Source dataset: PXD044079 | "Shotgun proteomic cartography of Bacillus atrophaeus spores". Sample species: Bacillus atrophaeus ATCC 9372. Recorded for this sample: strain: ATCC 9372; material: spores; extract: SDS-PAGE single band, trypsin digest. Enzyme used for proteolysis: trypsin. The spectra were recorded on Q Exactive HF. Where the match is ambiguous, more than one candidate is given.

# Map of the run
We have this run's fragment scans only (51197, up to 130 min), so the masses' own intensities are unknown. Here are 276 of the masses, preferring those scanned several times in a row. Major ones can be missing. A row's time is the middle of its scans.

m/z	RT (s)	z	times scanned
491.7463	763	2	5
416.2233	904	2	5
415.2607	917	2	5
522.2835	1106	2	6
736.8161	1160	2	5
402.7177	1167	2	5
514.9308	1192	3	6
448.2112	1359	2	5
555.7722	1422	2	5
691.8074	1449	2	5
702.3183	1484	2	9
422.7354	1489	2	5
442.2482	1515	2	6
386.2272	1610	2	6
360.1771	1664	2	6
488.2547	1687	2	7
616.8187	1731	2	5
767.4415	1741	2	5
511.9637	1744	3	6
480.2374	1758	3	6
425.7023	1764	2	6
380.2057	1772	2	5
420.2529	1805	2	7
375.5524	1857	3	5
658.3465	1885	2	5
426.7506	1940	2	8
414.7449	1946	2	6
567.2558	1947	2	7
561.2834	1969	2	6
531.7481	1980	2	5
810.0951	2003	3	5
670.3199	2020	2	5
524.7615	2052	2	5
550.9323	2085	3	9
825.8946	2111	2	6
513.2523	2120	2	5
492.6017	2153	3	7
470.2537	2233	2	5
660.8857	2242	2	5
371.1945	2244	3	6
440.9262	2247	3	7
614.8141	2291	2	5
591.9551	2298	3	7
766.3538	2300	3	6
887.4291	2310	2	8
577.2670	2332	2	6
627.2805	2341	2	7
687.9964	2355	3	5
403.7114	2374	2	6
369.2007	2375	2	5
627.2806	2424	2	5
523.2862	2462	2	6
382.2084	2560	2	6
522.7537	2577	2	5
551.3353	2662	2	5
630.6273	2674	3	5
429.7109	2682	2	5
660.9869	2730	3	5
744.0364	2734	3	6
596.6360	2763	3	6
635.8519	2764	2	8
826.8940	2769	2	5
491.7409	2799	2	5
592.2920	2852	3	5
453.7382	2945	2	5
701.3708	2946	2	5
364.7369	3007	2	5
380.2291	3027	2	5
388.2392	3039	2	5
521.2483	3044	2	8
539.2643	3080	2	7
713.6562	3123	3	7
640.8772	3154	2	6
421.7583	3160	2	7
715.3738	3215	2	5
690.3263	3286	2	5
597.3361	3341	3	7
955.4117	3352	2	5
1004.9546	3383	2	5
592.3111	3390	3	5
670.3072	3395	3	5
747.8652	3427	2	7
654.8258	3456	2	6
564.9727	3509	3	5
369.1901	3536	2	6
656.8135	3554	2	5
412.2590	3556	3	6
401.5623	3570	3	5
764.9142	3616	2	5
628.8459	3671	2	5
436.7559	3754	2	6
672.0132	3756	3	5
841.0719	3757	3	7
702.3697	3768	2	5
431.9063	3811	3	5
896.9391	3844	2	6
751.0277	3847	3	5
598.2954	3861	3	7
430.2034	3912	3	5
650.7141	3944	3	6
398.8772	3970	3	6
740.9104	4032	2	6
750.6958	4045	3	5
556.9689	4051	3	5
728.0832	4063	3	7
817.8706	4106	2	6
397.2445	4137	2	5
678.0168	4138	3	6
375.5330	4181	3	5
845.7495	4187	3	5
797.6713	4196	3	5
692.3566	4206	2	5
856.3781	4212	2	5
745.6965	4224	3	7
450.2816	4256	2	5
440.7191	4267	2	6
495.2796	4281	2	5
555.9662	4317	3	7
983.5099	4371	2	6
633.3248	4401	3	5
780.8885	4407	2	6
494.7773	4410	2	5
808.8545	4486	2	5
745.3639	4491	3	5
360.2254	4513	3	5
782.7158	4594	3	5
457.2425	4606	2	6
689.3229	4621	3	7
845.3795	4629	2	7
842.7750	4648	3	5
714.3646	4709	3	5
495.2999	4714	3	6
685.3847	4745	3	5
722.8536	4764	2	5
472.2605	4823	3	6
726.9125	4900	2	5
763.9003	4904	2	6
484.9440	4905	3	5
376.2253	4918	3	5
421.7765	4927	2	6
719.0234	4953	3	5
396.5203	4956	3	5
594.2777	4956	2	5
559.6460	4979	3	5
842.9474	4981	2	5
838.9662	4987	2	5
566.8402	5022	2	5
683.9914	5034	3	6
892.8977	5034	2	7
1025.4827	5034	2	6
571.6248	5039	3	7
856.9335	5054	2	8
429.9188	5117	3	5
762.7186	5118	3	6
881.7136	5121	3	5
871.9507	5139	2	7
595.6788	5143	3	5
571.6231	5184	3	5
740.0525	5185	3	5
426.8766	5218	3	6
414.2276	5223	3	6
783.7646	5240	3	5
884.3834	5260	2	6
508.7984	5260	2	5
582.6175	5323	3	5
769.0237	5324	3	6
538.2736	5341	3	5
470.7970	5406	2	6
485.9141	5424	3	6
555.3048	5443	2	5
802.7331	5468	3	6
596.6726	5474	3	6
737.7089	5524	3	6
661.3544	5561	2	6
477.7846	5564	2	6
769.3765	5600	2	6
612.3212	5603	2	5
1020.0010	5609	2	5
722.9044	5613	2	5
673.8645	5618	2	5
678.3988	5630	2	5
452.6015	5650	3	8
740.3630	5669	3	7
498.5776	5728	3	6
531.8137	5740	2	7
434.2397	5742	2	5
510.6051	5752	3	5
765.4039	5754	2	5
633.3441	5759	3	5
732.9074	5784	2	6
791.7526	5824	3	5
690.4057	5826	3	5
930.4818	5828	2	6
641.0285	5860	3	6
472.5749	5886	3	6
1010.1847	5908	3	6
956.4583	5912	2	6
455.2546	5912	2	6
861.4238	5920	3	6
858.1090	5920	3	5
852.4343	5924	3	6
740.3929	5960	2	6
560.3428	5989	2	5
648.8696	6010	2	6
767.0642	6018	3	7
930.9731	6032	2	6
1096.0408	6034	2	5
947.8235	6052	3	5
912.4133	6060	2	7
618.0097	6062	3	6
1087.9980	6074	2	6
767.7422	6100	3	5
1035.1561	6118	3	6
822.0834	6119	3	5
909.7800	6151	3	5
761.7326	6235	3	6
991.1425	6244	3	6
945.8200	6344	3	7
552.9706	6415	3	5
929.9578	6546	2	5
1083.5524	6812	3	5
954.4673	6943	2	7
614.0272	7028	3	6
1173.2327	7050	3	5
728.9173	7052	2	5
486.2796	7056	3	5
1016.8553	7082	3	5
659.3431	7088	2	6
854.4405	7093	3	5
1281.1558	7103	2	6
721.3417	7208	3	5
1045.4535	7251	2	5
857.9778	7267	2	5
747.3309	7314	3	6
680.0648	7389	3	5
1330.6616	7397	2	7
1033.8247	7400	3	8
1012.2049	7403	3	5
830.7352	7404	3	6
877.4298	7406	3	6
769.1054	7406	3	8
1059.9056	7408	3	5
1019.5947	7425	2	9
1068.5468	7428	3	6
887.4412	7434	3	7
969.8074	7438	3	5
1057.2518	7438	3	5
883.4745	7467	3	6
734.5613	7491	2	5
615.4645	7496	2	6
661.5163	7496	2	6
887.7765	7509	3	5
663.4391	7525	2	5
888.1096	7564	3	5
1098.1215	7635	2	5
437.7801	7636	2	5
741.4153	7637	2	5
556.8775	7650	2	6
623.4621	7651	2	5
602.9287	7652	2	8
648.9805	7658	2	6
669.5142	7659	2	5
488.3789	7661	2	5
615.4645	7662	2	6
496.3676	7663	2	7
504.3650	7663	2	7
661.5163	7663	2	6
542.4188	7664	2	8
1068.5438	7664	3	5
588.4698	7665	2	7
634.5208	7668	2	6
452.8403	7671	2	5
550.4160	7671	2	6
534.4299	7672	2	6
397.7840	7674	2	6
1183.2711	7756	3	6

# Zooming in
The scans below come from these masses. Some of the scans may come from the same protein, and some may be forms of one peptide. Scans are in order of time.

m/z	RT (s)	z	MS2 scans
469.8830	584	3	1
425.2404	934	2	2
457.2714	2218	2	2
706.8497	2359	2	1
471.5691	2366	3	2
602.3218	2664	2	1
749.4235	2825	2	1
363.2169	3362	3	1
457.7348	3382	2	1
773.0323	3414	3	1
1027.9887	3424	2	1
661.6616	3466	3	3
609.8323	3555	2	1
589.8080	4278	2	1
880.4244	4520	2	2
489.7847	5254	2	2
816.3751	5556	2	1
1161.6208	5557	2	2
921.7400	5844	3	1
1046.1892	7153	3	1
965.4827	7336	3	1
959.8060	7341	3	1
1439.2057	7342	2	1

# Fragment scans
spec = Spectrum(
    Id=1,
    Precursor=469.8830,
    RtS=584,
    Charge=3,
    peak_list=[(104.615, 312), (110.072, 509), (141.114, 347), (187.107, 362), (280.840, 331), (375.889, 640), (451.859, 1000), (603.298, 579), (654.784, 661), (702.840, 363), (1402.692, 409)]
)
Marked peaks: 110.07 is Imm-H, 603.30 is y4+, 654.78 is y10++
Proposed peptide: VGQMHHDHYQR
Chance of being right: 60%
Source protein: Spore coat protein (BATR1942_14355, A0ABM5M180), if the peptide is right

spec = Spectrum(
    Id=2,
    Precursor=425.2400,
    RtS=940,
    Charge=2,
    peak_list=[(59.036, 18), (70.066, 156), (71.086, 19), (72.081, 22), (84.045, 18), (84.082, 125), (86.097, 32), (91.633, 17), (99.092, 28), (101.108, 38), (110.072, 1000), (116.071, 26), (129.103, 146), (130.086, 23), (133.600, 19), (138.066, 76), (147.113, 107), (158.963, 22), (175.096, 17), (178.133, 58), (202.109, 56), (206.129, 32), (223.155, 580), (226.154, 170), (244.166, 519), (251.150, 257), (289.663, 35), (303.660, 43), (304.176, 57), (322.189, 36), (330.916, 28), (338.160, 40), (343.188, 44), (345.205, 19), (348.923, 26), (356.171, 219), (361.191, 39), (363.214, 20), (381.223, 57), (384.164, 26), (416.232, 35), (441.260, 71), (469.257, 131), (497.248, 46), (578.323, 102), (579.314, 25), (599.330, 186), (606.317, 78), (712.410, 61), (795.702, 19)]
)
Marked peaks: 70.07 is Imm-P, 84.08 is Imm-K-NH3, 86.10 is Imm-L/I, 101.11 is Imm-K, 110.07 is Imm-H, 129.10 is y1-H2O+, 130.09 is y1-NH3+, 147.11 is y1+, 223.16 is a2+, 226.15 is y2-H2O+, 244.17 is y2+, 251.15 is b2+, 303.66 is b5++, 304.18 is b3-H2O+, 322.19 is b3+, 343.19 is b6-H2O++, 356.17 is internal AFH, 363.21 is y3-H2O+, 381.22 is y3+, 416.23 is parent-H2O++, 441.26 is a4+, 469.26 is b4+, 578.32 is a5+, 599.33 is y5+, 606.32 is b5+, 712.41 is y6+
Proposed peptide: HIAFHPK
Chance of being right: 99%
Source protein: 6-phosphogluconolactonase (BATR1942_04190, A0ABN3Z899)

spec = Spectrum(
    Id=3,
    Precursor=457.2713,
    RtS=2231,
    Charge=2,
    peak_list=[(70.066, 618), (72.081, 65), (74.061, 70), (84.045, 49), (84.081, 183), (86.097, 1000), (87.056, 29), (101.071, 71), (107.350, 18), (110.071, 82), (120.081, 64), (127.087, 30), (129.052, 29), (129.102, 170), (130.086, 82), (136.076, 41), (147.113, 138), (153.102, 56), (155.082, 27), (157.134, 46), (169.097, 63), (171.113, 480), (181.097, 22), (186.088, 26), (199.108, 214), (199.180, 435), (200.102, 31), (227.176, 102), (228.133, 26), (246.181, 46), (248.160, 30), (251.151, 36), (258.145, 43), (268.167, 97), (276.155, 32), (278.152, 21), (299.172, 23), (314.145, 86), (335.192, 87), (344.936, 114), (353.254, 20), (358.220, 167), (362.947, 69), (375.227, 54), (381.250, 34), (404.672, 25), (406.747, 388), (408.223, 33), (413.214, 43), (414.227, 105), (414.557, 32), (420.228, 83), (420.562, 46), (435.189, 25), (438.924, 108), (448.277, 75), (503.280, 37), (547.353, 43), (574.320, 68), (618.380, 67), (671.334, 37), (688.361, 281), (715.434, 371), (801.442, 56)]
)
Marked peaks: 70.07 is Imm-P, 72.08 is Imm-V, 74.06 is a1+, 84.08 is Imm-K-NH3, 86.10 is Imm-L/I, 129.10 is y1-H2O+, 130.09 is y1-NH3+, 147.11 is y1+, 169.10 is internal PA, 171.11 is a2+, 181.10 is b2-H2O+, 199.11 is b2+, 248.16 is y2+, 268.17 is a3+, 278.15 is b3-H2O+, 335.19 is y3+, 358.22 is y7++, 381.25 is internal PAVI, 406.75 is y8++, 448.28 is y4+, 618.38 is y6+, 715.43 is y7+
Proposed peptide: TPPAVISTK
Chance of being right: 99%
Source protein: Spore coat protein (BATR1942_14355, A0ABM5M180)

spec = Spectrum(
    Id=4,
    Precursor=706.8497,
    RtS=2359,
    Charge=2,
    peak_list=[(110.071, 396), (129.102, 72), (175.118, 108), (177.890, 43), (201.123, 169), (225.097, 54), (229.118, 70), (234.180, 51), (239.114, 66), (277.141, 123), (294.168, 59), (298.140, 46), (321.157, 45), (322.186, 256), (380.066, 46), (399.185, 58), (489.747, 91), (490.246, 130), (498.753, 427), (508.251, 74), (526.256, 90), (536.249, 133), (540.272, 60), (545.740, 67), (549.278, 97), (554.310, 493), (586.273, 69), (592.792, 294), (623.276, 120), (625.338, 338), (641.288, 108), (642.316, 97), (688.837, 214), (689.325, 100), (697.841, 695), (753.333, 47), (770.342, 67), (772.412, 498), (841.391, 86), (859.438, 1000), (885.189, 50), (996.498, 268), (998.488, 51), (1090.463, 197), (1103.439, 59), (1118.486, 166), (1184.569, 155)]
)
Marked peaks: 110.07 is Imm-H, 175.12 is y1+, 201.12 is a2+, 225.10 is internal HS, 229.12 is b2+, 239.11 is internal TH, 298.14 is b3-H2O+, 399.19 is b4-H2O+, 489.75 is y10-H2O++, 490.25 is y10-NH3++, 498.75 is y10++, 536.25 is b5-H2O+, 540.27 is y11-H2O++, 549.28 is y11++, 554.31 is y6+, 592.79 is y12++, 623.28 is b6-H2O+, 625.34 is y7+, 641.29 is b6+, 642.32 is y13++, 697.84 is parent-H2O++, 770.34 is b7-H2O+, 772.41 is y8+, 841.39 is b8-H2O+, 859.44 is y9+, 996.50 is y10+, 1184.57 is y12+
Proposed peptide: EVSTHSFAPGAGPR
Chance of being right: 99%
Source protein: 6-phosphogluconolactonase (BATR1942_04190, A0ABN3Z899)

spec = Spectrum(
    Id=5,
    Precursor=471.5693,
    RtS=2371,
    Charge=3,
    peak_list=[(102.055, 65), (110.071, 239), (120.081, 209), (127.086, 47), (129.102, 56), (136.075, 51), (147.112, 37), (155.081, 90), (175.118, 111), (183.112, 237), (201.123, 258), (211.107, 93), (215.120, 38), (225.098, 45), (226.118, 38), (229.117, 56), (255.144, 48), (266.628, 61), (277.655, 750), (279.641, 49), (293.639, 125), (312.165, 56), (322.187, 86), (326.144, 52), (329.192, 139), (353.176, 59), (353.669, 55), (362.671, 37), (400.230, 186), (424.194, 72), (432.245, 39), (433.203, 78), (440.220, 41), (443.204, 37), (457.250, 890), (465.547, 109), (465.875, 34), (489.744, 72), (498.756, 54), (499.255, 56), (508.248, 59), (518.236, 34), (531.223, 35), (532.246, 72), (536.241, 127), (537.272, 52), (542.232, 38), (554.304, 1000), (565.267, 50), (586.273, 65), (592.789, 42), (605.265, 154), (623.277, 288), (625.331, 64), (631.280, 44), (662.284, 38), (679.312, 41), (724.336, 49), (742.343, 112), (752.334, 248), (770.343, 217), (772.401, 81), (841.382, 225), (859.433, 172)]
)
The same neutral mass as scan 4, in a different charge state and at about the same time. Recurring here: that scan's b2+, y1+, y6+, y7+, y8+, y9+, y10++ and y12++.
Marked peaks: 102.06 is a1+, 110.07 is Imm-H, 120.08 is Imm-F, 127.09 is internal PG-CO, 155.08 is internal PG, 175.12 is y1+, 201.12 is a2+, 211.11 is b2-H2O+, 225.10 is internal HS, 226.12 is internal APG, 229.12 is b2+, 255.14 is y2-NH3+, 277.66 is y6++, 312.17 is y3-NH3+, 326.14 is internal STH, 329.19 is y3+, 400.23 is y4+, 440.22 is y5-NH3+, 443.20 is internal HSFA, 457.25 is y5+, 489.74 is y10-H2O++, 498.76 is y10++, 499.26 is y10++ iso1, 536.24 is b5-H2O+, 537.27 is y6-NH3+, 554.30 is y6+, 592.79 is y12++, 623.28 is b6-H2O+, 625.33 is y7+, 770.34 is b7-H2O+, 772.40 is y8+, 841.38 is b8-H2O+, 859.43 is y9+
Proposed peptide: EVSTHSFAPGAGPR
Chance of being right: 99%
Source protein: 6-phosphogluconolactonase (BATR1942_04190, A0ABN3Z899)

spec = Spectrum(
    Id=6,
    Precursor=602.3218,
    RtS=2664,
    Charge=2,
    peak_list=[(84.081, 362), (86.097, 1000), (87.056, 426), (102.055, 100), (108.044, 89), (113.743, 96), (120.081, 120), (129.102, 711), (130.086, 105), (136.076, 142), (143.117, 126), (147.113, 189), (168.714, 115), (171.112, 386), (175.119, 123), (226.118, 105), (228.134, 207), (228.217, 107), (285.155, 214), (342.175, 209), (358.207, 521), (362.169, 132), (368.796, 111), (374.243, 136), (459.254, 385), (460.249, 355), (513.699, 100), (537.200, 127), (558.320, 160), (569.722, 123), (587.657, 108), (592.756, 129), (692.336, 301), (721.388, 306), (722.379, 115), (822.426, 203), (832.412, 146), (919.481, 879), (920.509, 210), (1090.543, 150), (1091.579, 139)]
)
Marked peaks: 84.08 is Imm-K-NH3, 86.10 is Imm-L/I, 87.06 is Imm-N, 129.10 is y1-H2O+, 130.09 is y1-NH3+, 136.08 is Imm-Y, 143.12 is a2+, 147.11 is y1+, 171.11 is b2+, 285.16 is b3+, 358.21 is y3+, 362.17 is internal PTY, 459.25 is y4+, 460.25 is y8++, 558.32 is y5+, 721.39 is y6+, 822.43 is y7+, 919.48 is y8+, 1090.54 is y10+
Proposed peptide: LGNPTYVTPNK
Chance of being right: 99%
Source protein: 6-phosphogluconolactonase (BATR1942_04190, A0ABN3Z899)

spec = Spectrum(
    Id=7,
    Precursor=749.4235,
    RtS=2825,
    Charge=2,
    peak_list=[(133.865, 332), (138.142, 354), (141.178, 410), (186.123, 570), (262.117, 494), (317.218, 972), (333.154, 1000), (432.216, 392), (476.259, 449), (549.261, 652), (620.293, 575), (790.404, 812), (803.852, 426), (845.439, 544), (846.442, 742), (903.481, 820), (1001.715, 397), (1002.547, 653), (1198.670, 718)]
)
Marked peaks: 186.12 is b2+, 549.26 is y7+, 620.29 is y8+, 790.40 is y10+, 903.48 is y11+, 1002.55 is y12+, 1198.67 is y14+
Proposed peptide: GKNPVVIGIAGGSGSGK
Chance of being right: 90%
Source protein: Uridine kinase (udk, A0ABM5LZF8)

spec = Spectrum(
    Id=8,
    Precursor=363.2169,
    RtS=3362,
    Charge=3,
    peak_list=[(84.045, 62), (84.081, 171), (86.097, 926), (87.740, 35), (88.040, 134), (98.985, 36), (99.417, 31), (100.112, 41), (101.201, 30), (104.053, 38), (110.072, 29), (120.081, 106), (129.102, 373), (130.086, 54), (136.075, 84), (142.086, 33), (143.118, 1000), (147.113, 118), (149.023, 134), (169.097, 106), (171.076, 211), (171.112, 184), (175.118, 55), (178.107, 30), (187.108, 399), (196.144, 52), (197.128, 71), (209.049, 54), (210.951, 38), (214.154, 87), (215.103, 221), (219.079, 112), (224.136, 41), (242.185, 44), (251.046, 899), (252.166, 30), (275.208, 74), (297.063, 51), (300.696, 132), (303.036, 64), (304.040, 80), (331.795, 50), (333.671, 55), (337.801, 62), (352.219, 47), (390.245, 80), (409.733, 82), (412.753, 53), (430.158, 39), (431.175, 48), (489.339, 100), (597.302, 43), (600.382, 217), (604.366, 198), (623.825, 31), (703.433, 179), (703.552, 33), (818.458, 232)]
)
Marked peaks: 84.08 is Imm-K-NH3, 86.10 is Imm-L/I, 88.04 is Imm-D, 129.10 is y1-H2O+, 130.09 is y1-NH3+, 143.12 is a2+, 147.11 is y1+, 171.11 is b2+, 187.11 is internal VD-CO, 215.10 is internal VD, 242.19 is a3+, 252.17 is b3-H2O+, 275.21 is y2+, 352.22 is y6++, 409.73 is y7++, 431.18 is internal DVDT, 489.34 is y4+, 604.37 is y5+, 703.43 is y6+, 818.46 is y7+
Proposed peptide: GLVDVDTLKK
Chance of being right: 99%
Source protein: Tellurite resistance protein (BATR1942_18740, A0ABM5M3D6)

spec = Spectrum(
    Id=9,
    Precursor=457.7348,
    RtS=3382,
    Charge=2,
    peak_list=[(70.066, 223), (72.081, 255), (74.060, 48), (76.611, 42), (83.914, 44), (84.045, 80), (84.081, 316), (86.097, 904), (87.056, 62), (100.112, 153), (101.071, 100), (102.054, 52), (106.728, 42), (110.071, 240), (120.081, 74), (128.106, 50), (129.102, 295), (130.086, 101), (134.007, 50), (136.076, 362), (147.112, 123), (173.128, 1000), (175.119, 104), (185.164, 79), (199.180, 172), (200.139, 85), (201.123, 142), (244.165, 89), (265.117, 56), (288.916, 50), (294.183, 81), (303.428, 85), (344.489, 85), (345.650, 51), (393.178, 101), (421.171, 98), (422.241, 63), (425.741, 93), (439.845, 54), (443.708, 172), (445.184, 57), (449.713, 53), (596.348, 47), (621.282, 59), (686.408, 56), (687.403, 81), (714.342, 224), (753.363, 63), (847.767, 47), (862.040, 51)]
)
Marked peaks: 84.05 is Imm-E-H2O, 84.08 is Imm-K-NH3, 86.10 is Imm-L/I, 101.07 is Imm-Q, 102.05 is Imm-E, 120.08 is Imm-F, 129.10 is y1-H2O+, 130.09 is y1-NH3+, 136.08 is Imm-Y, 147.11 is y1+, 173.13 is a2+, 201.12 is b2+, 294.18 is y2+, 421.17 is internal YEQ, 422.24 is y3+, 621.28 is b5+, 714.34 is y5+
Proposed peptide: SIYEQFK
Chance of being right: 95%
Source protein: Uridine kinase (udk, A0ABM5LZF8)

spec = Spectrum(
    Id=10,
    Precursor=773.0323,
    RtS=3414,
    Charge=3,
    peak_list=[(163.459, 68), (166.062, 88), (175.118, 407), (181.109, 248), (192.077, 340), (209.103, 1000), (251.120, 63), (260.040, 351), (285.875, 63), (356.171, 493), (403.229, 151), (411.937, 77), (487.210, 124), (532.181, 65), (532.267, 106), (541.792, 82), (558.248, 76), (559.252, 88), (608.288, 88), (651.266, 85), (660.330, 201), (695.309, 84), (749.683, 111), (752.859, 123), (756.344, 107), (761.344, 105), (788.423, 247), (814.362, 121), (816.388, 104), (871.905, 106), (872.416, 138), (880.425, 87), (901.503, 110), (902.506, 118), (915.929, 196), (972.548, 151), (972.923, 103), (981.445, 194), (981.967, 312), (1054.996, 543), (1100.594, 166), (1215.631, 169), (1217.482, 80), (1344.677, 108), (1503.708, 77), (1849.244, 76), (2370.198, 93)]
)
Marked peaks: 175.12 is y1+, 181.11 is a2+, 209.10 is b2+, 356.17 is b3+, 403.23 is y3+, 487.21 is b4+, 532.18 is internal QC[Carbamidomethyl]QD, 532.27 is y4+, 541.79 is y9-H2O++, 558.25 is b5+, 660.33 is y5+, 788.42 is y6+, 814.36 is b7+, 816.39 is y13++, 871.91 is y14-NH3++, 880.43 is y14++, 901.50 is y7+, 902.51 is y7+ iso1, 915.93 is y15++, 972.55 is y8+, 981.45 is y16++, 1055.00 is y17++, 1100.59 is y9+, 1215.63 is y10+, 1217.48 is b10+, 1503.71 is y12+
Proposed peptide: AHFMAQQC[Carbamidomethyl]QDQALKQELDR
Chance of being right: 99%
Source protein: Spore coat protein (BATR1942_14355, A0ABM5M180)

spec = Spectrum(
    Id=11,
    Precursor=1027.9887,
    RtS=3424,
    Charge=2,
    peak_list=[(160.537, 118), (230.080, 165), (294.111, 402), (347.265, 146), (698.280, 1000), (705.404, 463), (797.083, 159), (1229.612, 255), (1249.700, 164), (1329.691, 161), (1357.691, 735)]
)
Marked peaks: 294.11 is y2+, 698.28 is y6+, 705.40 is b6+, 1357.69 is b12+
Proposed peptide: ILNHLNPNQGQQPSGYM[Oxidation]Q
Chance of being right: 60%
Source protein: Spore coat protein (BATR1942_14355, A0ABM5M180), if the peptide is right

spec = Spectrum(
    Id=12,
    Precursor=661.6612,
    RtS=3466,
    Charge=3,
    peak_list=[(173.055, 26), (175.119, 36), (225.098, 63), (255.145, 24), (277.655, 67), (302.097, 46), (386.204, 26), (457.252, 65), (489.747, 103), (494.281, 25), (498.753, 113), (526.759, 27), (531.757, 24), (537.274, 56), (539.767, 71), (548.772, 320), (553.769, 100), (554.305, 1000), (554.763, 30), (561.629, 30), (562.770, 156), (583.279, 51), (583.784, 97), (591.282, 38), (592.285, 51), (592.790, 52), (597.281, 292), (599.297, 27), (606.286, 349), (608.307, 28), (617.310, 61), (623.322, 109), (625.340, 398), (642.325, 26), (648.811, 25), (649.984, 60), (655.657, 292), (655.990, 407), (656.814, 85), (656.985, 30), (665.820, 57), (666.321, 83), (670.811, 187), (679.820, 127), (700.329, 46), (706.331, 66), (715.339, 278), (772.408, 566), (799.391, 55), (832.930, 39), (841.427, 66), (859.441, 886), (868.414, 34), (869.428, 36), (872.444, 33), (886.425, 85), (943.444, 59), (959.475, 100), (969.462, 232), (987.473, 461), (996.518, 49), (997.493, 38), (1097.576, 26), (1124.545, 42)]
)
Against scan 5, the neutral mass is about 570.28 Da heavier. The peaks in common include scan 5's y5+, y6+, y6++, y7+, y8+, y9+, y10++ and y12++. Moved by the same mass: that scan's b2+ to 799.39 (b7+ here).
Marked peaks: 173.06 is b2+, 175.12 is y1+, 225.10 is internal HS, 255.15 is y2-NH3+, 277.66 is y6++, 302.10 is b3+, 457.25 is y5+, 489.75 is y10-H2O++, 498.75 is y10++, 537.27 is y6-NH3+, 553.77 is b10-H2O++, 554.31 is y6+, 562.77 is b10++, 583.78 is y12-H2O++, 592.79 is y12++, 597.28 is b11-H2O++, 606.29 is b11++, 608.31 is y7-NH3+, 623.32 is y18+++, 625.34 is y7+, 642.33 is y13++, 655.66 is parent-H2O+++, 655.99 is parent-NH3+++, 670.81 is b12-H2O++, 679.82 is b12++, 700.33 is b6+, 706.33 is b13-H2O++, 715.34 is b13++, 772.41 is y8+, 799.39 is b7+, 832.93 is y16-NH3++, 859.44 is y9+, 868.41 is b8-H2O+, 886.43 is b8+, 959.48 is a9+, 969.46 is b9-H2O+, 987.47 is b9+
Proposed peptide: DGELREVSTHSFAPGAGPR
Chance of being right: 99%
Source protein: 6-phosphogluconolactonase (BATR1942_04190, A0ABN3Z899)

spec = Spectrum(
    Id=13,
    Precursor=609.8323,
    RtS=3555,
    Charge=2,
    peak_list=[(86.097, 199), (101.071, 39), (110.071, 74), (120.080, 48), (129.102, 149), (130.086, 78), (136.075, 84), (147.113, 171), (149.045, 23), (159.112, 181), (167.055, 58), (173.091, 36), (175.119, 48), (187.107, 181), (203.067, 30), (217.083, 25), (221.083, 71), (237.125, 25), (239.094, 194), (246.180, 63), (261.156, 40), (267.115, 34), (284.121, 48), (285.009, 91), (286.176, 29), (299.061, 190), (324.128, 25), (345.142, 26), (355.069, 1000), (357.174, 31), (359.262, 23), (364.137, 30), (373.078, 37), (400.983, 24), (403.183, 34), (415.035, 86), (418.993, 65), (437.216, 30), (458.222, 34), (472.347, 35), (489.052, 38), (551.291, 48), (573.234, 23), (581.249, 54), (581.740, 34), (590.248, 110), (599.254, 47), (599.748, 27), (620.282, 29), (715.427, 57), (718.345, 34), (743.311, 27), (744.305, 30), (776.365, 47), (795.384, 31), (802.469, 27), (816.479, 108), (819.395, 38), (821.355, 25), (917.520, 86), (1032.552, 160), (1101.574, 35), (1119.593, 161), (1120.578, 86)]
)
Marked peaks: 86.10 is Imm-L/I, 129.10 is y1-H2O+, 130.09 is y1-NH3+, 147.11 is y1+, 159.11 is a2+, 187.11 is b2+, 246.18 is y2+, 284.12 is b3-H2O+, 345.14 is internal TNE, 357.17 is internal NEL, 359.26 is y3+, 403.18 is b4+, 458.22 is internal TNEL, 472.35 is y4+, 551.29 is y10-H2O++, 715.43 is y6+, 816.48 is y7+, 917.52 is y8+, 1032.55 is y9+, 1101.57 is y10-H2O+, 1119.59 is y10+
Proposed peptide: VSDTTNELLVK
Chance of being right: 99%
Source protein: Tellurite resistance protein (BATR1942_18740, A0ABM5M3D6)

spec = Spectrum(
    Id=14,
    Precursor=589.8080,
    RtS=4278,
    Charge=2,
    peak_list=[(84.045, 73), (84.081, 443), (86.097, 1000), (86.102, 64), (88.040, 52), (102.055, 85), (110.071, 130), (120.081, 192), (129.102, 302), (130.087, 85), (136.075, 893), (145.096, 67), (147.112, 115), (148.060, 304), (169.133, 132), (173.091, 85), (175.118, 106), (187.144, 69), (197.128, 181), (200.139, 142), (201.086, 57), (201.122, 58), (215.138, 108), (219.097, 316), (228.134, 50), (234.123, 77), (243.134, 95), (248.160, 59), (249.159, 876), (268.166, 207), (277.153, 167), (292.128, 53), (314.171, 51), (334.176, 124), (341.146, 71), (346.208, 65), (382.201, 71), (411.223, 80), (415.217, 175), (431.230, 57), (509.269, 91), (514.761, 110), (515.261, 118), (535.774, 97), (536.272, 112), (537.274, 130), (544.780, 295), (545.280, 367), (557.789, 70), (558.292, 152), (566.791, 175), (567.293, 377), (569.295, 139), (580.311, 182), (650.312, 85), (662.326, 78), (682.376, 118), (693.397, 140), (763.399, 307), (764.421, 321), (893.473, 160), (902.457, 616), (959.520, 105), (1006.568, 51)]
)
Marked peaks: 84.08 is Imm-K-NH3, 86.10 is Imm-L/I, 129.10 is y1-H2O+, 130.09 is y1-NH3+, 136.08 is Imm-Y, 147.11 is y1+, 248.16 is y2+, 249.16 is a2+, 277.15 is b2+, 334.18 is b3+, 411.22 is y3+, 569.30 is y5+, 682.38 is y6+, 902.46 is y8+
Proposed peptide: YIGYIGTYTK
Chance of being right: 99%
Source protein: 6-phosphogluconolactonase (BATR1942_04190, A0ABN3Z899)
Likely interfering peptide: ATLEALAYQAK (2+, m/z 589.82): 173.09 is b2+, 346.21 is y3+, 415.22 is b4+, 509.27 is y4+, 580.31 is y5+, 893.47 is y8+

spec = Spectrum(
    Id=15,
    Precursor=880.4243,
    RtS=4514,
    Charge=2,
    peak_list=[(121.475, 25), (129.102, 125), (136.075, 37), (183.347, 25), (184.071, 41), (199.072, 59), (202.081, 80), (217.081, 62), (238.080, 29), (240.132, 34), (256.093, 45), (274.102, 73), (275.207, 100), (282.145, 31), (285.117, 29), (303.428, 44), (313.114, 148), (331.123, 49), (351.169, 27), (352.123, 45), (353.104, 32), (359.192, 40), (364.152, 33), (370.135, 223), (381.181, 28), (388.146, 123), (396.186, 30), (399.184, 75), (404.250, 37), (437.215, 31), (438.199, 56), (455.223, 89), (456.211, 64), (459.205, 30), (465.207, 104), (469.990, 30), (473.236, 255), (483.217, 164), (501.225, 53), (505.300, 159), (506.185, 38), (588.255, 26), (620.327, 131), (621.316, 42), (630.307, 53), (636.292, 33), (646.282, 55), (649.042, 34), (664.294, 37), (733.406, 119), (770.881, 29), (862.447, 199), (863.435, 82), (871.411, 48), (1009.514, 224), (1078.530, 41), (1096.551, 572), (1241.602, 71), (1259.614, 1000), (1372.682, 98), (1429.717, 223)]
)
Marked peaks: 129.10 is y1-H2O+, 136.08 is Imm-Y, 184.07 is b3-H2O+, 199.07 is internal SE-H2O, 202.08 is b3+, 217.08 is internal SE, 256.09 is internal GSE-H2O, 274.10 is internal GSE, 275.21 is y2+, 313.11 is b4-H2O+, 331.12 is b4+, 359.19 is internal TEK, 364.15 is internal SFE, 370.14 is b5-H2O+, 388.15 is b5+, 404.25 is y3+, 459.21 is internal ELDT, 473.24 is a6+, 483.22 is b6-H2O+, 501.23 is b6+, 505.30 is y4+, 620.33 is y5+, 630.31 is y10++, 636.29 is a7+, 646.28 is b7-H2O+, 664.29 is b7+, 733.41 is y6+, 770.88 is y13-H2O++, 862.45 is y7+, 871.41 is parent-H2O++, 1009.51 is y8+, 1078.53 is y9-H2O+, 1096.55 is y9+, 1241.60 is y10-H2O+, 1259.61 is y10+, 1372.68 is y11+, 1429.72 is y12+
Proposed peptide: GGSEGIYSFELDTEKK
Chance of being right: 99%
Source protein: 6-phosphogluconolactonase (BATR1942_04190, A0ABN3Z899)

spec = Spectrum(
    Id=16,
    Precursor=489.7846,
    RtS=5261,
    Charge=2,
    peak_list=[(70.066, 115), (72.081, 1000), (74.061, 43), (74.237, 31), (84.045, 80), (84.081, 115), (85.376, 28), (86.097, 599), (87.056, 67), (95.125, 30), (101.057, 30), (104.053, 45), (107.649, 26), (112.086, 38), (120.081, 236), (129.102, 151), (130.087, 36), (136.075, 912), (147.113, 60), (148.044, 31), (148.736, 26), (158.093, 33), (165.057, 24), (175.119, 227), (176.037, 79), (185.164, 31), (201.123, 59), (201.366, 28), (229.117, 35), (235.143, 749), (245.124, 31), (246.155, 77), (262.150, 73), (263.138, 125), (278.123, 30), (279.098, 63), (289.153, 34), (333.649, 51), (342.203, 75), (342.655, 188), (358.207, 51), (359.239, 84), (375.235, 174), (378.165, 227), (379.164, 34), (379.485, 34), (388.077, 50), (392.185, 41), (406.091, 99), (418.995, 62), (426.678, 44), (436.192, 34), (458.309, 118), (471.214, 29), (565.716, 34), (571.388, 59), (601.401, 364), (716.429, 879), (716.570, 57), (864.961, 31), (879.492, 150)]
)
Marked peaks: 72.08 is Imm-V, 86.10 is Imm-L/I, 112.09 is Imm-R-NH3, 136.08 is Imm-Y, 158.09 is y1-NH3+, 175.12 is y1+, 201.12 is internal LS, 229.12 is internal DL, 235.14 is a2+, 262.15 is y2+, 263.14 is b2+, 279.10 is internal YD, 342.20 is internal DLL, 358.21 is y3-NH3+, 375.24 is y3+, 378.17 is b3+, 601.40 is y5+, 716.43 is y6+, 879.49 is y7+
Proposed peptide: VYDLLLSR
Chance of being right: 99%
Source protein: Tellurite resistance protein (BATR1942_18740, A0ABM5M3D6)

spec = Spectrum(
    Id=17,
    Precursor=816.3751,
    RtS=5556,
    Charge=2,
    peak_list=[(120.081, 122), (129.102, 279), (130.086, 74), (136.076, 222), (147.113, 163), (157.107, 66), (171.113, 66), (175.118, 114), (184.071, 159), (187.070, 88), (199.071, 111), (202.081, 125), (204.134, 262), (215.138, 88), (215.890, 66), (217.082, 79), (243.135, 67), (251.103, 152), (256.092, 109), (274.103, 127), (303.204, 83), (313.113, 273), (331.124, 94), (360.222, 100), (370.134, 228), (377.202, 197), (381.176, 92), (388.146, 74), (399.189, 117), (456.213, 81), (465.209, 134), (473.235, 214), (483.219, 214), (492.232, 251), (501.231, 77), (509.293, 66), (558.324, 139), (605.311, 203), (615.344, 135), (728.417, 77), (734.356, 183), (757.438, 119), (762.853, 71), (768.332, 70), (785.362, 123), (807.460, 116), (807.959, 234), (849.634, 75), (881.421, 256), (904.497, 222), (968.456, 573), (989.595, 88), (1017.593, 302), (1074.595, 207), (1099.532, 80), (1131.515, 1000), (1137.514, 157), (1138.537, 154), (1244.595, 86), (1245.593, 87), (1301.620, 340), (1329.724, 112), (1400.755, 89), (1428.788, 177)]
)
Relative to scan 15, the neutral mass is about 128.10 Da lighter. The peaks in common include scan 15's b3+, b4+, b5+ and b6+. Moved by the same mass: scan 15's y2+ to 147.11 (y1+ here), y4+ to 377.20 (y3+ here), y5+ to 492.23 (y4+ here), y6+ to 605.31 (y5+ here), y7+ to 734.36 (y6+ here).
Marked peaks: 120.08 is Imm-F, 129.10 is y1-H2O+, 130.09 is y1-NH3+, 136.08 is Imm-Y, 147.11 is y1+, 171.11 is internal GI, 184.07 is b3-H2O+, 187.07 is internal EG, 199.07 is internal SE-H2O, 202.08 is b3+, 215.14 is internal EL-CO, 217.08 is internal SE, 243.14 is internal EL, 251.10 is internal YS, 256.09 is internal GSE-H2O, 274.10 is internal GSE, 313.11 is b4-H2O+, 331.12 is b4+, 370.13 is b5-H2O+, 377.20 is y3+, 388.15 is b5+, 473.24 is a6+, 483.22 is b6-H2O+, 492.23 is y4+, 501.23 is b6+, 605.31 is y5+, 734.36 is y6+, 881.42 is y7+, 968.46 is y8+, 1131.52 is y9+, 1244.60 is y10+, 1245.59 is y10+ iso1, 1301.62 is y11+
Proposed peptide: GGSEGIYSFELDTEK
Chance of being right: 99%
Source protein: 6-phosphogluconolactonase (BATR1942_04190, A0ABN3Z899)
Likely interfering peptide: RPIGSFVFLGPTGVGK (2+, m/z 816.47): 204.13 is y2+, 303.20 is y3+, 360.22 is y4+, 558.32 is y6+, 615.34 is y7+, 757.44 is b7+, 904.50 is b8+, 1329.72 is b13+, 1428.79 is b14+

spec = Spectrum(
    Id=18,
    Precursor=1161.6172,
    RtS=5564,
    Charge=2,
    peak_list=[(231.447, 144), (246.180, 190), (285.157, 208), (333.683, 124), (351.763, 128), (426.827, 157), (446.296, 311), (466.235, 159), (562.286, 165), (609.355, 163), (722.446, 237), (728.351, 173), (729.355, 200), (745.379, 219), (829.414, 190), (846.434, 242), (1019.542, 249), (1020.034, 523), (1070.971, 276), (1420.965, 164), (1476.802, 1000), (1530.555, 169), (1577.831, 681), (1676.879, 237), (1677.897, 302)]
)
Compared with scan 6, the neutral mass is about 1118.59 Da heavier. Recurring here: scan 6's b3+. Moved by the same mass, divided by the ion's charge: that scan's y3+ to 1476.80 (y13+ here), y4+ to 1577.83 (y14+ here), y8++ to 1019.54 (y18++ here).
Marked peaks: 246.18 is y2+, 285.16 is b3+, 446.30 is y4+, 466.24 is b5-NH3+, 562.29 is internal PTYVT, 609.36 is y5+, 722.45 is y6+, 728.35 is b7-NH3+, 745.38 is b7+, 829.41 is b8-NH3+, 846.43 is b8+, 1019.54 is y18++, 1476.80 is y13+, 1577.83 is y14+
Proposed peptide: LGNPTYVTPNKDNSVLYSIVK
Chance of being right: 90%
Source protein: 6-phosphogluconolactonase (BATR1942_04190, A0ABN3Z899)

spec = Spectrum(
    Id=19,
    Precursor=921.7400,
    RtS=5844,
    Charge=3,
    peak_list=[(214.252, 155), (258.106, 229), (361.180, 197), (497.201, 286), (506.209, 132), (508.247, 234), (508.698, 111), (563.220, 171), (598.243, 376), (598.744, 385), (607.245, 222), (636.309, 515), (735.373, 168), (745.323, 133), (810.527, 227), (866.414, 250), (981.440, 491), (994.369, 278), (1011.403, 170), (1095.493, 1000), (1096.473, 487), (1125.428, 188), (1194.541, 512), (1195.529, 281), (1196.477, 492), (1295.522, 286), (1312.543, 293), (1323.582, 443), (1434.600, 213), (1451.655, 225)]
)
Marked peaks: 258.11 is internal QE, 361.18 is y3+, 497.20 is b9-H2O++, 506.21 is b9++, 508.25 is y4+, 563.22 is b10-NH3++, 598.24 is b11-H2O++, 598.74 is b11-NH3++, 607.25 is b11++, 636.31 is y5+, 735.37 is y6+, 866.41 is y7+, 981.44 is y8+, 994.37 is b9-NH3+, 1011.40 is b9+, 1095.49 is y9+, 1125.43 is b10-NH3+, 1194.54 is y10+, 1196.48 is b11-NH3+, 1295.52 is b12-NH3+, 1312.54 is b12+, 1323.58 is y11+, 1434.60 is y12-NH3+, 1451.66 is y12+
Proposed peptide: QAESSEHNQMAVQEVNDMVQFADR
Chance of being right: 99%
Source protein: Tellurite resistance protein (BATR1942_18740, A0ABM5M3D6)

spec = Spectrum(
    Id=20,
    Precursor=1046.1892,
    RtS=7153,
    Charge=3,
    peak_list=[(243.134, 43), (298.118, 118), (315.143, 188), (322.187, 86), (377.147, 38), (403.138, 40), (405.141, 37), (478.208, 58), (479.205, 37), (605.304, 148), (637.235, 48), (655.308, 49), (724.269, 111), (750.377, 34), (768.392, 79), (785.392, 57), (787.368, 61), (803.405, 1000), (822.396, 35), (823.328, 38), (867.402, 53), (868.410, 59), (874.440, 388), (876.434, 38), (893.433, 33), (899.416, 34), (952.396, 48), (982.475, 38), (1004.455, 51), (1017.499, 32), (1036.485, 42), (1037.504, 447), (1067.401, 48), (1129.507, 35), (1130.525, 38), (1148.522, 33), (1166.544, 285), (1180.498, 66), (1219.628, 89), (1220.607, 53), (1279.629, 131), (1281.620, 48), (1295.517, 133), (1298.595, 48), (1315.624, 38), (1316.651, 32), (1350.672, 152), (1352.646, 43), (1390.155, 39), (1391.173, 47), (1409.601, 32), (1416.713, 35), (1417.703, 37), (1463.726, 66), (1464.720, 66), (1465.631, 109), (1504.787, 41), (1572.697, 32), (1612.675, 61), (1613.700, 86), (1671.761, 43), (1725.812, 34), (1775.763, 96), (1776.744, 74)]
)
Marked peaks: 243.13 is internal EL, 322.19 is y2+, 605.30 is y5+, 655.31 is b5+, 750.38 is b6-H2O+, 768.39 is b6+, 785.39 is y7-H2O+, 803.41 is y7+, 874.44 is y8+, 982.48 is b8-H2O+, 1037.50 is y9+, 1148.52 is y10-H2O+, 1166.54 is y10+, 1279.63 is y11+, 1350.67 is y12+
Proposed peptide: EKYAYIMTELSNEVIALEYAPTPGEFR via the M+2 peak
Chance of being right: 90%
Also possible: EKYAYIMTELSN[Deamidated]EVIALEYAPTPGEFR via the M+1 peak, probability 10%
Deamidation and a 13C precursor both add about 1 Da.
Source protein: 6-phosphogluconolactonase (BATR1942_04190, A0ABN3Z899)

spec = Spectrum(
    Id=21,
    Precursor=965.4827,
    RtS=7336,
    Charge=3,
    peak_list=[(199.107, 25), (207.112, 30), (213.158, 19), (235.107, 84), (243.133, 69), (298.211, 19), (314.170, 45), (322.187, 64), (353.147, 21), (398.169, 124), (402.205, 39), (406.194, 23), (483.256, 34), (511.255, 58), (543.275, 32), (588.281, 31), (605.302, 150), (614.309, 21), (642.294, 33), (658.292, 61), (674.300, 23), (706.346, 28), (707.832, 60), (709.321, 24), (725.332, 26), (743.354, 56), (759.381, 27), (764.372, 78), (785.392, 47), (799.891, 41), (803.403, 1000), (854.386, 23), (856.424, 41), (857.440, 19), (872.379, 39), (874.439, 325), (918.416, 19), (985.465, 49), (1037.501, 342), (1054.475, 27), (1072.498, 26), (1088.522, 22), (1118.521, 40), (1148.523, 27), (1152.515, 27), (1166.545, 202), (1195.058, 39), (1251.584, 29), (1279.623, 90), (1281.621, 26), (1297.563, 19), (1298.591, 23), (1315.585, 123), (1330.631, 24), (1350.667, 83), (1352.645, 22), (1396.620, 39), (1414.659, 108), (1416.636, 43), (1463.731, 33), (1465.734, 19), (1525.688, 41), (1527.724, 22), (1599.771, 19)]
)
Marked peaks: 199.11 is internal PT, 207.11 is a2+, 213.16 is internal VI, 235.11 is b2+, 243.13 is internal EL, 298.21 is internal IAL, 314.17 is internal ALE, 322.19 is y2+, 398.17 is b3+, 402.21 is y7++, 406.19 is internal LEY, 483.26 is a4+, 511.26 is b4+, 588.28 is y5-NH3+, 605.30 is y5+, 658.29 is b5+, 706.35 is y6+, 785.39 is y7-H2O+, 803.40 is y7+, 856.42 is y8-H2O+, 874.44 is y8+, 1037.50 is y9+, 1166.55 is y10+, 1279.62 is y11+, 1350.67 is y12+
Proposed peptide: YAYIM[Oxidation]TELSNEVIALEYAPTPGEFR via the M+1 peak
Chance of being right: 80%
Also possible: YAYIM[Oxidation]TELSN[Deamidated]EVIALEYAPTPGEFR, probability 10%
Deamidation and a 13C precursor both add about 1 Da.
Source protein: 6-phosphogluconolactonase (BATR1942_04190, A0ABN3Z899)

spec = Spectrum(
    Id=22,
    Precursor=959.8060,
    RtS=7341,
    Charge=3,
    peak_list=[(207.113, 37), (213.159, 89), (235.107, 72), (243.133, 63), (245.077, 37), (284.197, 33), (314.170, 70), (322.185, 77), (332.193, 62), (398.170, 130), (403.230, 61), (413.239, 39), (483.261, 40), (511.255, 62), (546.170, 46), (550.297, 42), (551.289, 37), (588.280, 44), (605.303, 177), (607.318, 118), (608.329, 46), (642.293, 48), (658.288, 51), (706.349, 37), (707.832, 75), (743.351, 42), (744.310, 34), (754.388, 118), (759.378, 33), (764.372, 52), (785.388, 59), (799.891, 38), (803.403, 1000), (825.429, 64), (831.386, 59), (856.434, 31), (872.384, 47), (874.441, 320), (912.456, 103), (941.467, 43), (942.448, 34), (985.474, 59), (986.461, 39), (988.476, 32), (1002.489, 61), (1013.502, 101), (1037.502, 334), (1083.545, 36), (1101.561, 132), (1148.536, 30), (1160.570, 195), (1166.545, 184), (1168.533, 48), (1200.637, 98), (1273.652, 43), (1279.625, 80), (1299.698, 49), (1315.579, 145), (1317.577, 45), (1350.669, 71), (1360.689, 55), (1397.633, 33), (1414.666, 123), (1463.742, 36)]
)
Marked peaks: 207.11 is a2+, 213.16 is internal VI, 235.11 is b2+, 243.13 is internal EL, 284.20 is internal VIA, 314.17 is internal ALE, 322.19 is y2+, 398.17 is b3+, 413.24 is internal EVIA, 483.26 is a4+, 511.26 is b4+, 588.28 is y5-NH3+, 605.30 is y5+, 642.29 is b5+, 706.35 is y6+, 743.35 is b6+, 785.39 is y7-H2O+, 803.40 is y7+, 856.43 is y8-H2O+, 872.38 is b7+, 874.44 is y8+, 985.47 is b8+, 1037.50 is y9+, 1148.54 is y10-H2O+, 1166.55 is y10+, 1168.53 is b10-H2O+, 1279.63 is y11+, 1315.58 is b11+, 1350.67 is y12+, 1397.63 is b12-NH3+, 1414.67 is b12+, 1463.74 is y13+
Proposed peptide: YAYIMTELSNEVIALEYAPTPGEFR
Chance of being right: 99%
Source protein: 6-phosphogluconolactonase (BATR1942_04190, A0ABN3Z899)

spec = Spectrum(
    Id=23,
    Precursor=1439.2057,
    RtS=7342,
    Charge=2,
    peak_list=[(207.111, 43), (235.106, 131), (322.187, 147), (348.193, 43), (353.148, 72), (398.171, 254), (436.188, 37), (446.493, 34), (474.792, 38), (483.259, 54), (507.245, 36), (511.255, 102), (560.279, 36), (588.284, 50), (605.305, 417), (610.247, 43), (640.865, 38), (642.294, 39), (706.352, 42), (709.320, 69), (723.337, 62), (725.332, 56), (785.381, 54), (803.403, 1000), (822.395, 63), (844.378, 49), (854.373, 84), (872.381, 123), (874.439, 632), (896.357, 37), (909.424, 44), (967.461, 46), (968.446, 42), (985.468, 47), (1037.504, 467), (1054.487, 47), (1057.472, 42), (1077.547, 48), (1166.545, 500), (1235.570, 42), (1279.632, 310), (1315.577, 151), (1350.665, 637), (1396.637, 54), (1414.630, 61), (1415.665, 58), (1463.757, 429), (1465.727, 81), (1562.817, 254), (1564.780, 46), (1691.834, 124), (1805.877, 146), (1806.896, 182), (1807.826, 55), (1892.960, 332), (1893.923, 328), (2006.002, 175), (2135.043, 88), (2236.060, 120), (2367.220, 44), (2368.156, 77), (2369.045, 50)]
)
The same neutral mass as scan 22, at another charge and at about the same time. Shared peaks include that scan's y6+, y7+, y8+, y9+, y10+, y11+, y12+ and y13+.
Marked peaks: 207.11 is a2+, 235.11 is b2+, 322.19 is y2+, 348.19 is internal AYI, 398.17 is b3+, 483.26 is a4+, 511.26 is b4+, 588.28 is y5-NH3+, 605.31 is y5+, 642.29 is b5+, 706.35 is y6+, 725.33 is b6-H2O+, 785.38 is y7-H2O+, 803.40 is y7+, 854.37 is b7-H2O+, 872.38 is b7+, 874.44 is y8+, 967.46 is b8-H2O+, 985.47 is b8+, 1037.50 is y9+, 1054.49 is b9-H2O+, 1166.55 is y10+, 1279.63 is y11+, 1315.58 is b11+, 1350.67 is y12+, 1396.64 is b12-H2O+, 1414.63 is b12+, 1463.76 is y13+, 1562.82 is y14+, 1691.83 is y15+, 1805.88 is y16+, 1892.96 is y17+, 2006.00 is y18+, 2135.04 is y19+
Proposed peptide: YAYIMTELSNEVIALEYAPTPGEFR
Chance of being right: 99%
Source protein: 6-phosphogluconolactonase (BATR1942_04190, A0ABN3Z899)

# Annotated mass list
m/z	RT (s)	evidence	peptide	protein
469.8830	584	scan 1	VGQMHHDHYQR (uncertain)	Spore coat protein (A0ABM5M180), if the peptide is right
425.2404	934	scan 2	HIAFHPK	6-phosphogluconolactonase (A0ABN3Z899)
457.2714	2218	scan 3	TPPAVISTK	Spore coat protein (A0ABM5M180)
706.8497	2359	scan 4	EVSTHSFAPGAGPR	6-phosphogluconolactonase (A0ABN3Z899)
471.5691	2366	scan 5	EVSTHSFAPGAGPR	6-phosphogluconolactonase (A0ABN3Z899)
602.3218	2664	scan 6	LGNPTYVTPNK	6-phosphogluconolactonase (A0ABN3Z899)
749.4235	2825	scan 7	GKNPVVIGIAGGSGSGK	udk
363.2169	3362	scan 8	GLVDVDTLKK	Tellurite resistance protein (A0ABM5M3D6)
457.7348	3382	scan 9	SIYEQFK	udk
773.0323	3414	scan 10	AHFMAQQC[Carbamidomethyl]QDQALKQELDR	Spore coat protein (A0ABM5M180)
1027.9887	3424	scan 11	ILNHLNPNQGQQPSGYM[Oxidation]Q (uncertain)	Spore coat protein (A0ABM5M180), if the peptide is right
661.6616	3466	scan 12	DGELREVSTHSFAPGAGPR	6-phosphogluconolactonase (A0ABN3Z899)
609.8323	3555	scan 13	VSDTTNELLVK	Tellurite resistance protein (A0ABM5M3D6)
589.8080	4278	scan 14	YIGYIGTYTK	6-phosphogluconolactonase (A0ABN3Z899)
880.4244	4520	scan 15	GGSEGIYSFELDTEKK	6-phosphogluconolactonase (A0ABN3Z899)
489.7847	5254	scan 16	VYDLLLSR	Tellurite resistance protein (A0ABM5M3D6)
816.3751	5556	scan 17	GGSEGIYSFELDTEK	6-phosphogluconolactonase (A0ABN3Z899)
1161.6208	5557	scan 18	LGNPTYVTPNKDNSVLYSIVK	6-phosphogluconolactonase (A0ABN3Z899)
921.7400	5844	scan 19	QAESSEHNQMAVQEVNDMVQFADR	Tellurite resistance protein (A0ABM5M3D6)
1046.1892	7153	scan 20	EKYAYIMTELSNEVIALEYAPTPGEFR via the M+2 peak	6-phosphogluconolactonase (A0ABN3Z899)
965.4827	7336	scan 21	YAYIM[Oxidation]TELSNEVIALEYAPTPGEFR via the M+1 peak (uncertain)	6-phosphogluconolactonase (A0ABN3Z899)
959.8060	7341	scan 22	YAYIMTELSNEVIALEYAPTPGEFR	6-phosphogluconolactonase (A0ABN3Z899)
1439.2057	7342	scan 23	YAYIMTELSNEVIALEYAPTPGEFR	6-phosphogluconolactonase (A0ABN3Z899)

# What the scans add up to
- Scans 2, 4, 5, 6, 12, 14, 15, 17, 18, 20, 21, 22 and 23: 10 peptides of 6-phosphogluconolactonase (BATR1942_04190, A0ABN3Z899). These scans cover residues 4-29, 40-60 and 177-229 of its 349 residues.
- Scans 3 and 10: 2 peptides of Spore coat protein (BATR1942_14355, A0ABM5M180). These scans cover residues 11-19 and 38-56 of its 85 residues. Scans 1 and 11 may belong here too.
- Scans 7 and 9: 2 peptides of Uridine kinase (udk, A0ABM5LZF8). These scans cover residues 2-18 and 24-30 of its 211 residues.
- Scans 8, 13, 16 and 19: 4 peptides of Tellurite resistance protein (BATR1942_18740, A0ABM5M3D6). These scans cover residues 213-236, 241-248, 306-316 and 335-344 of its 399 residues.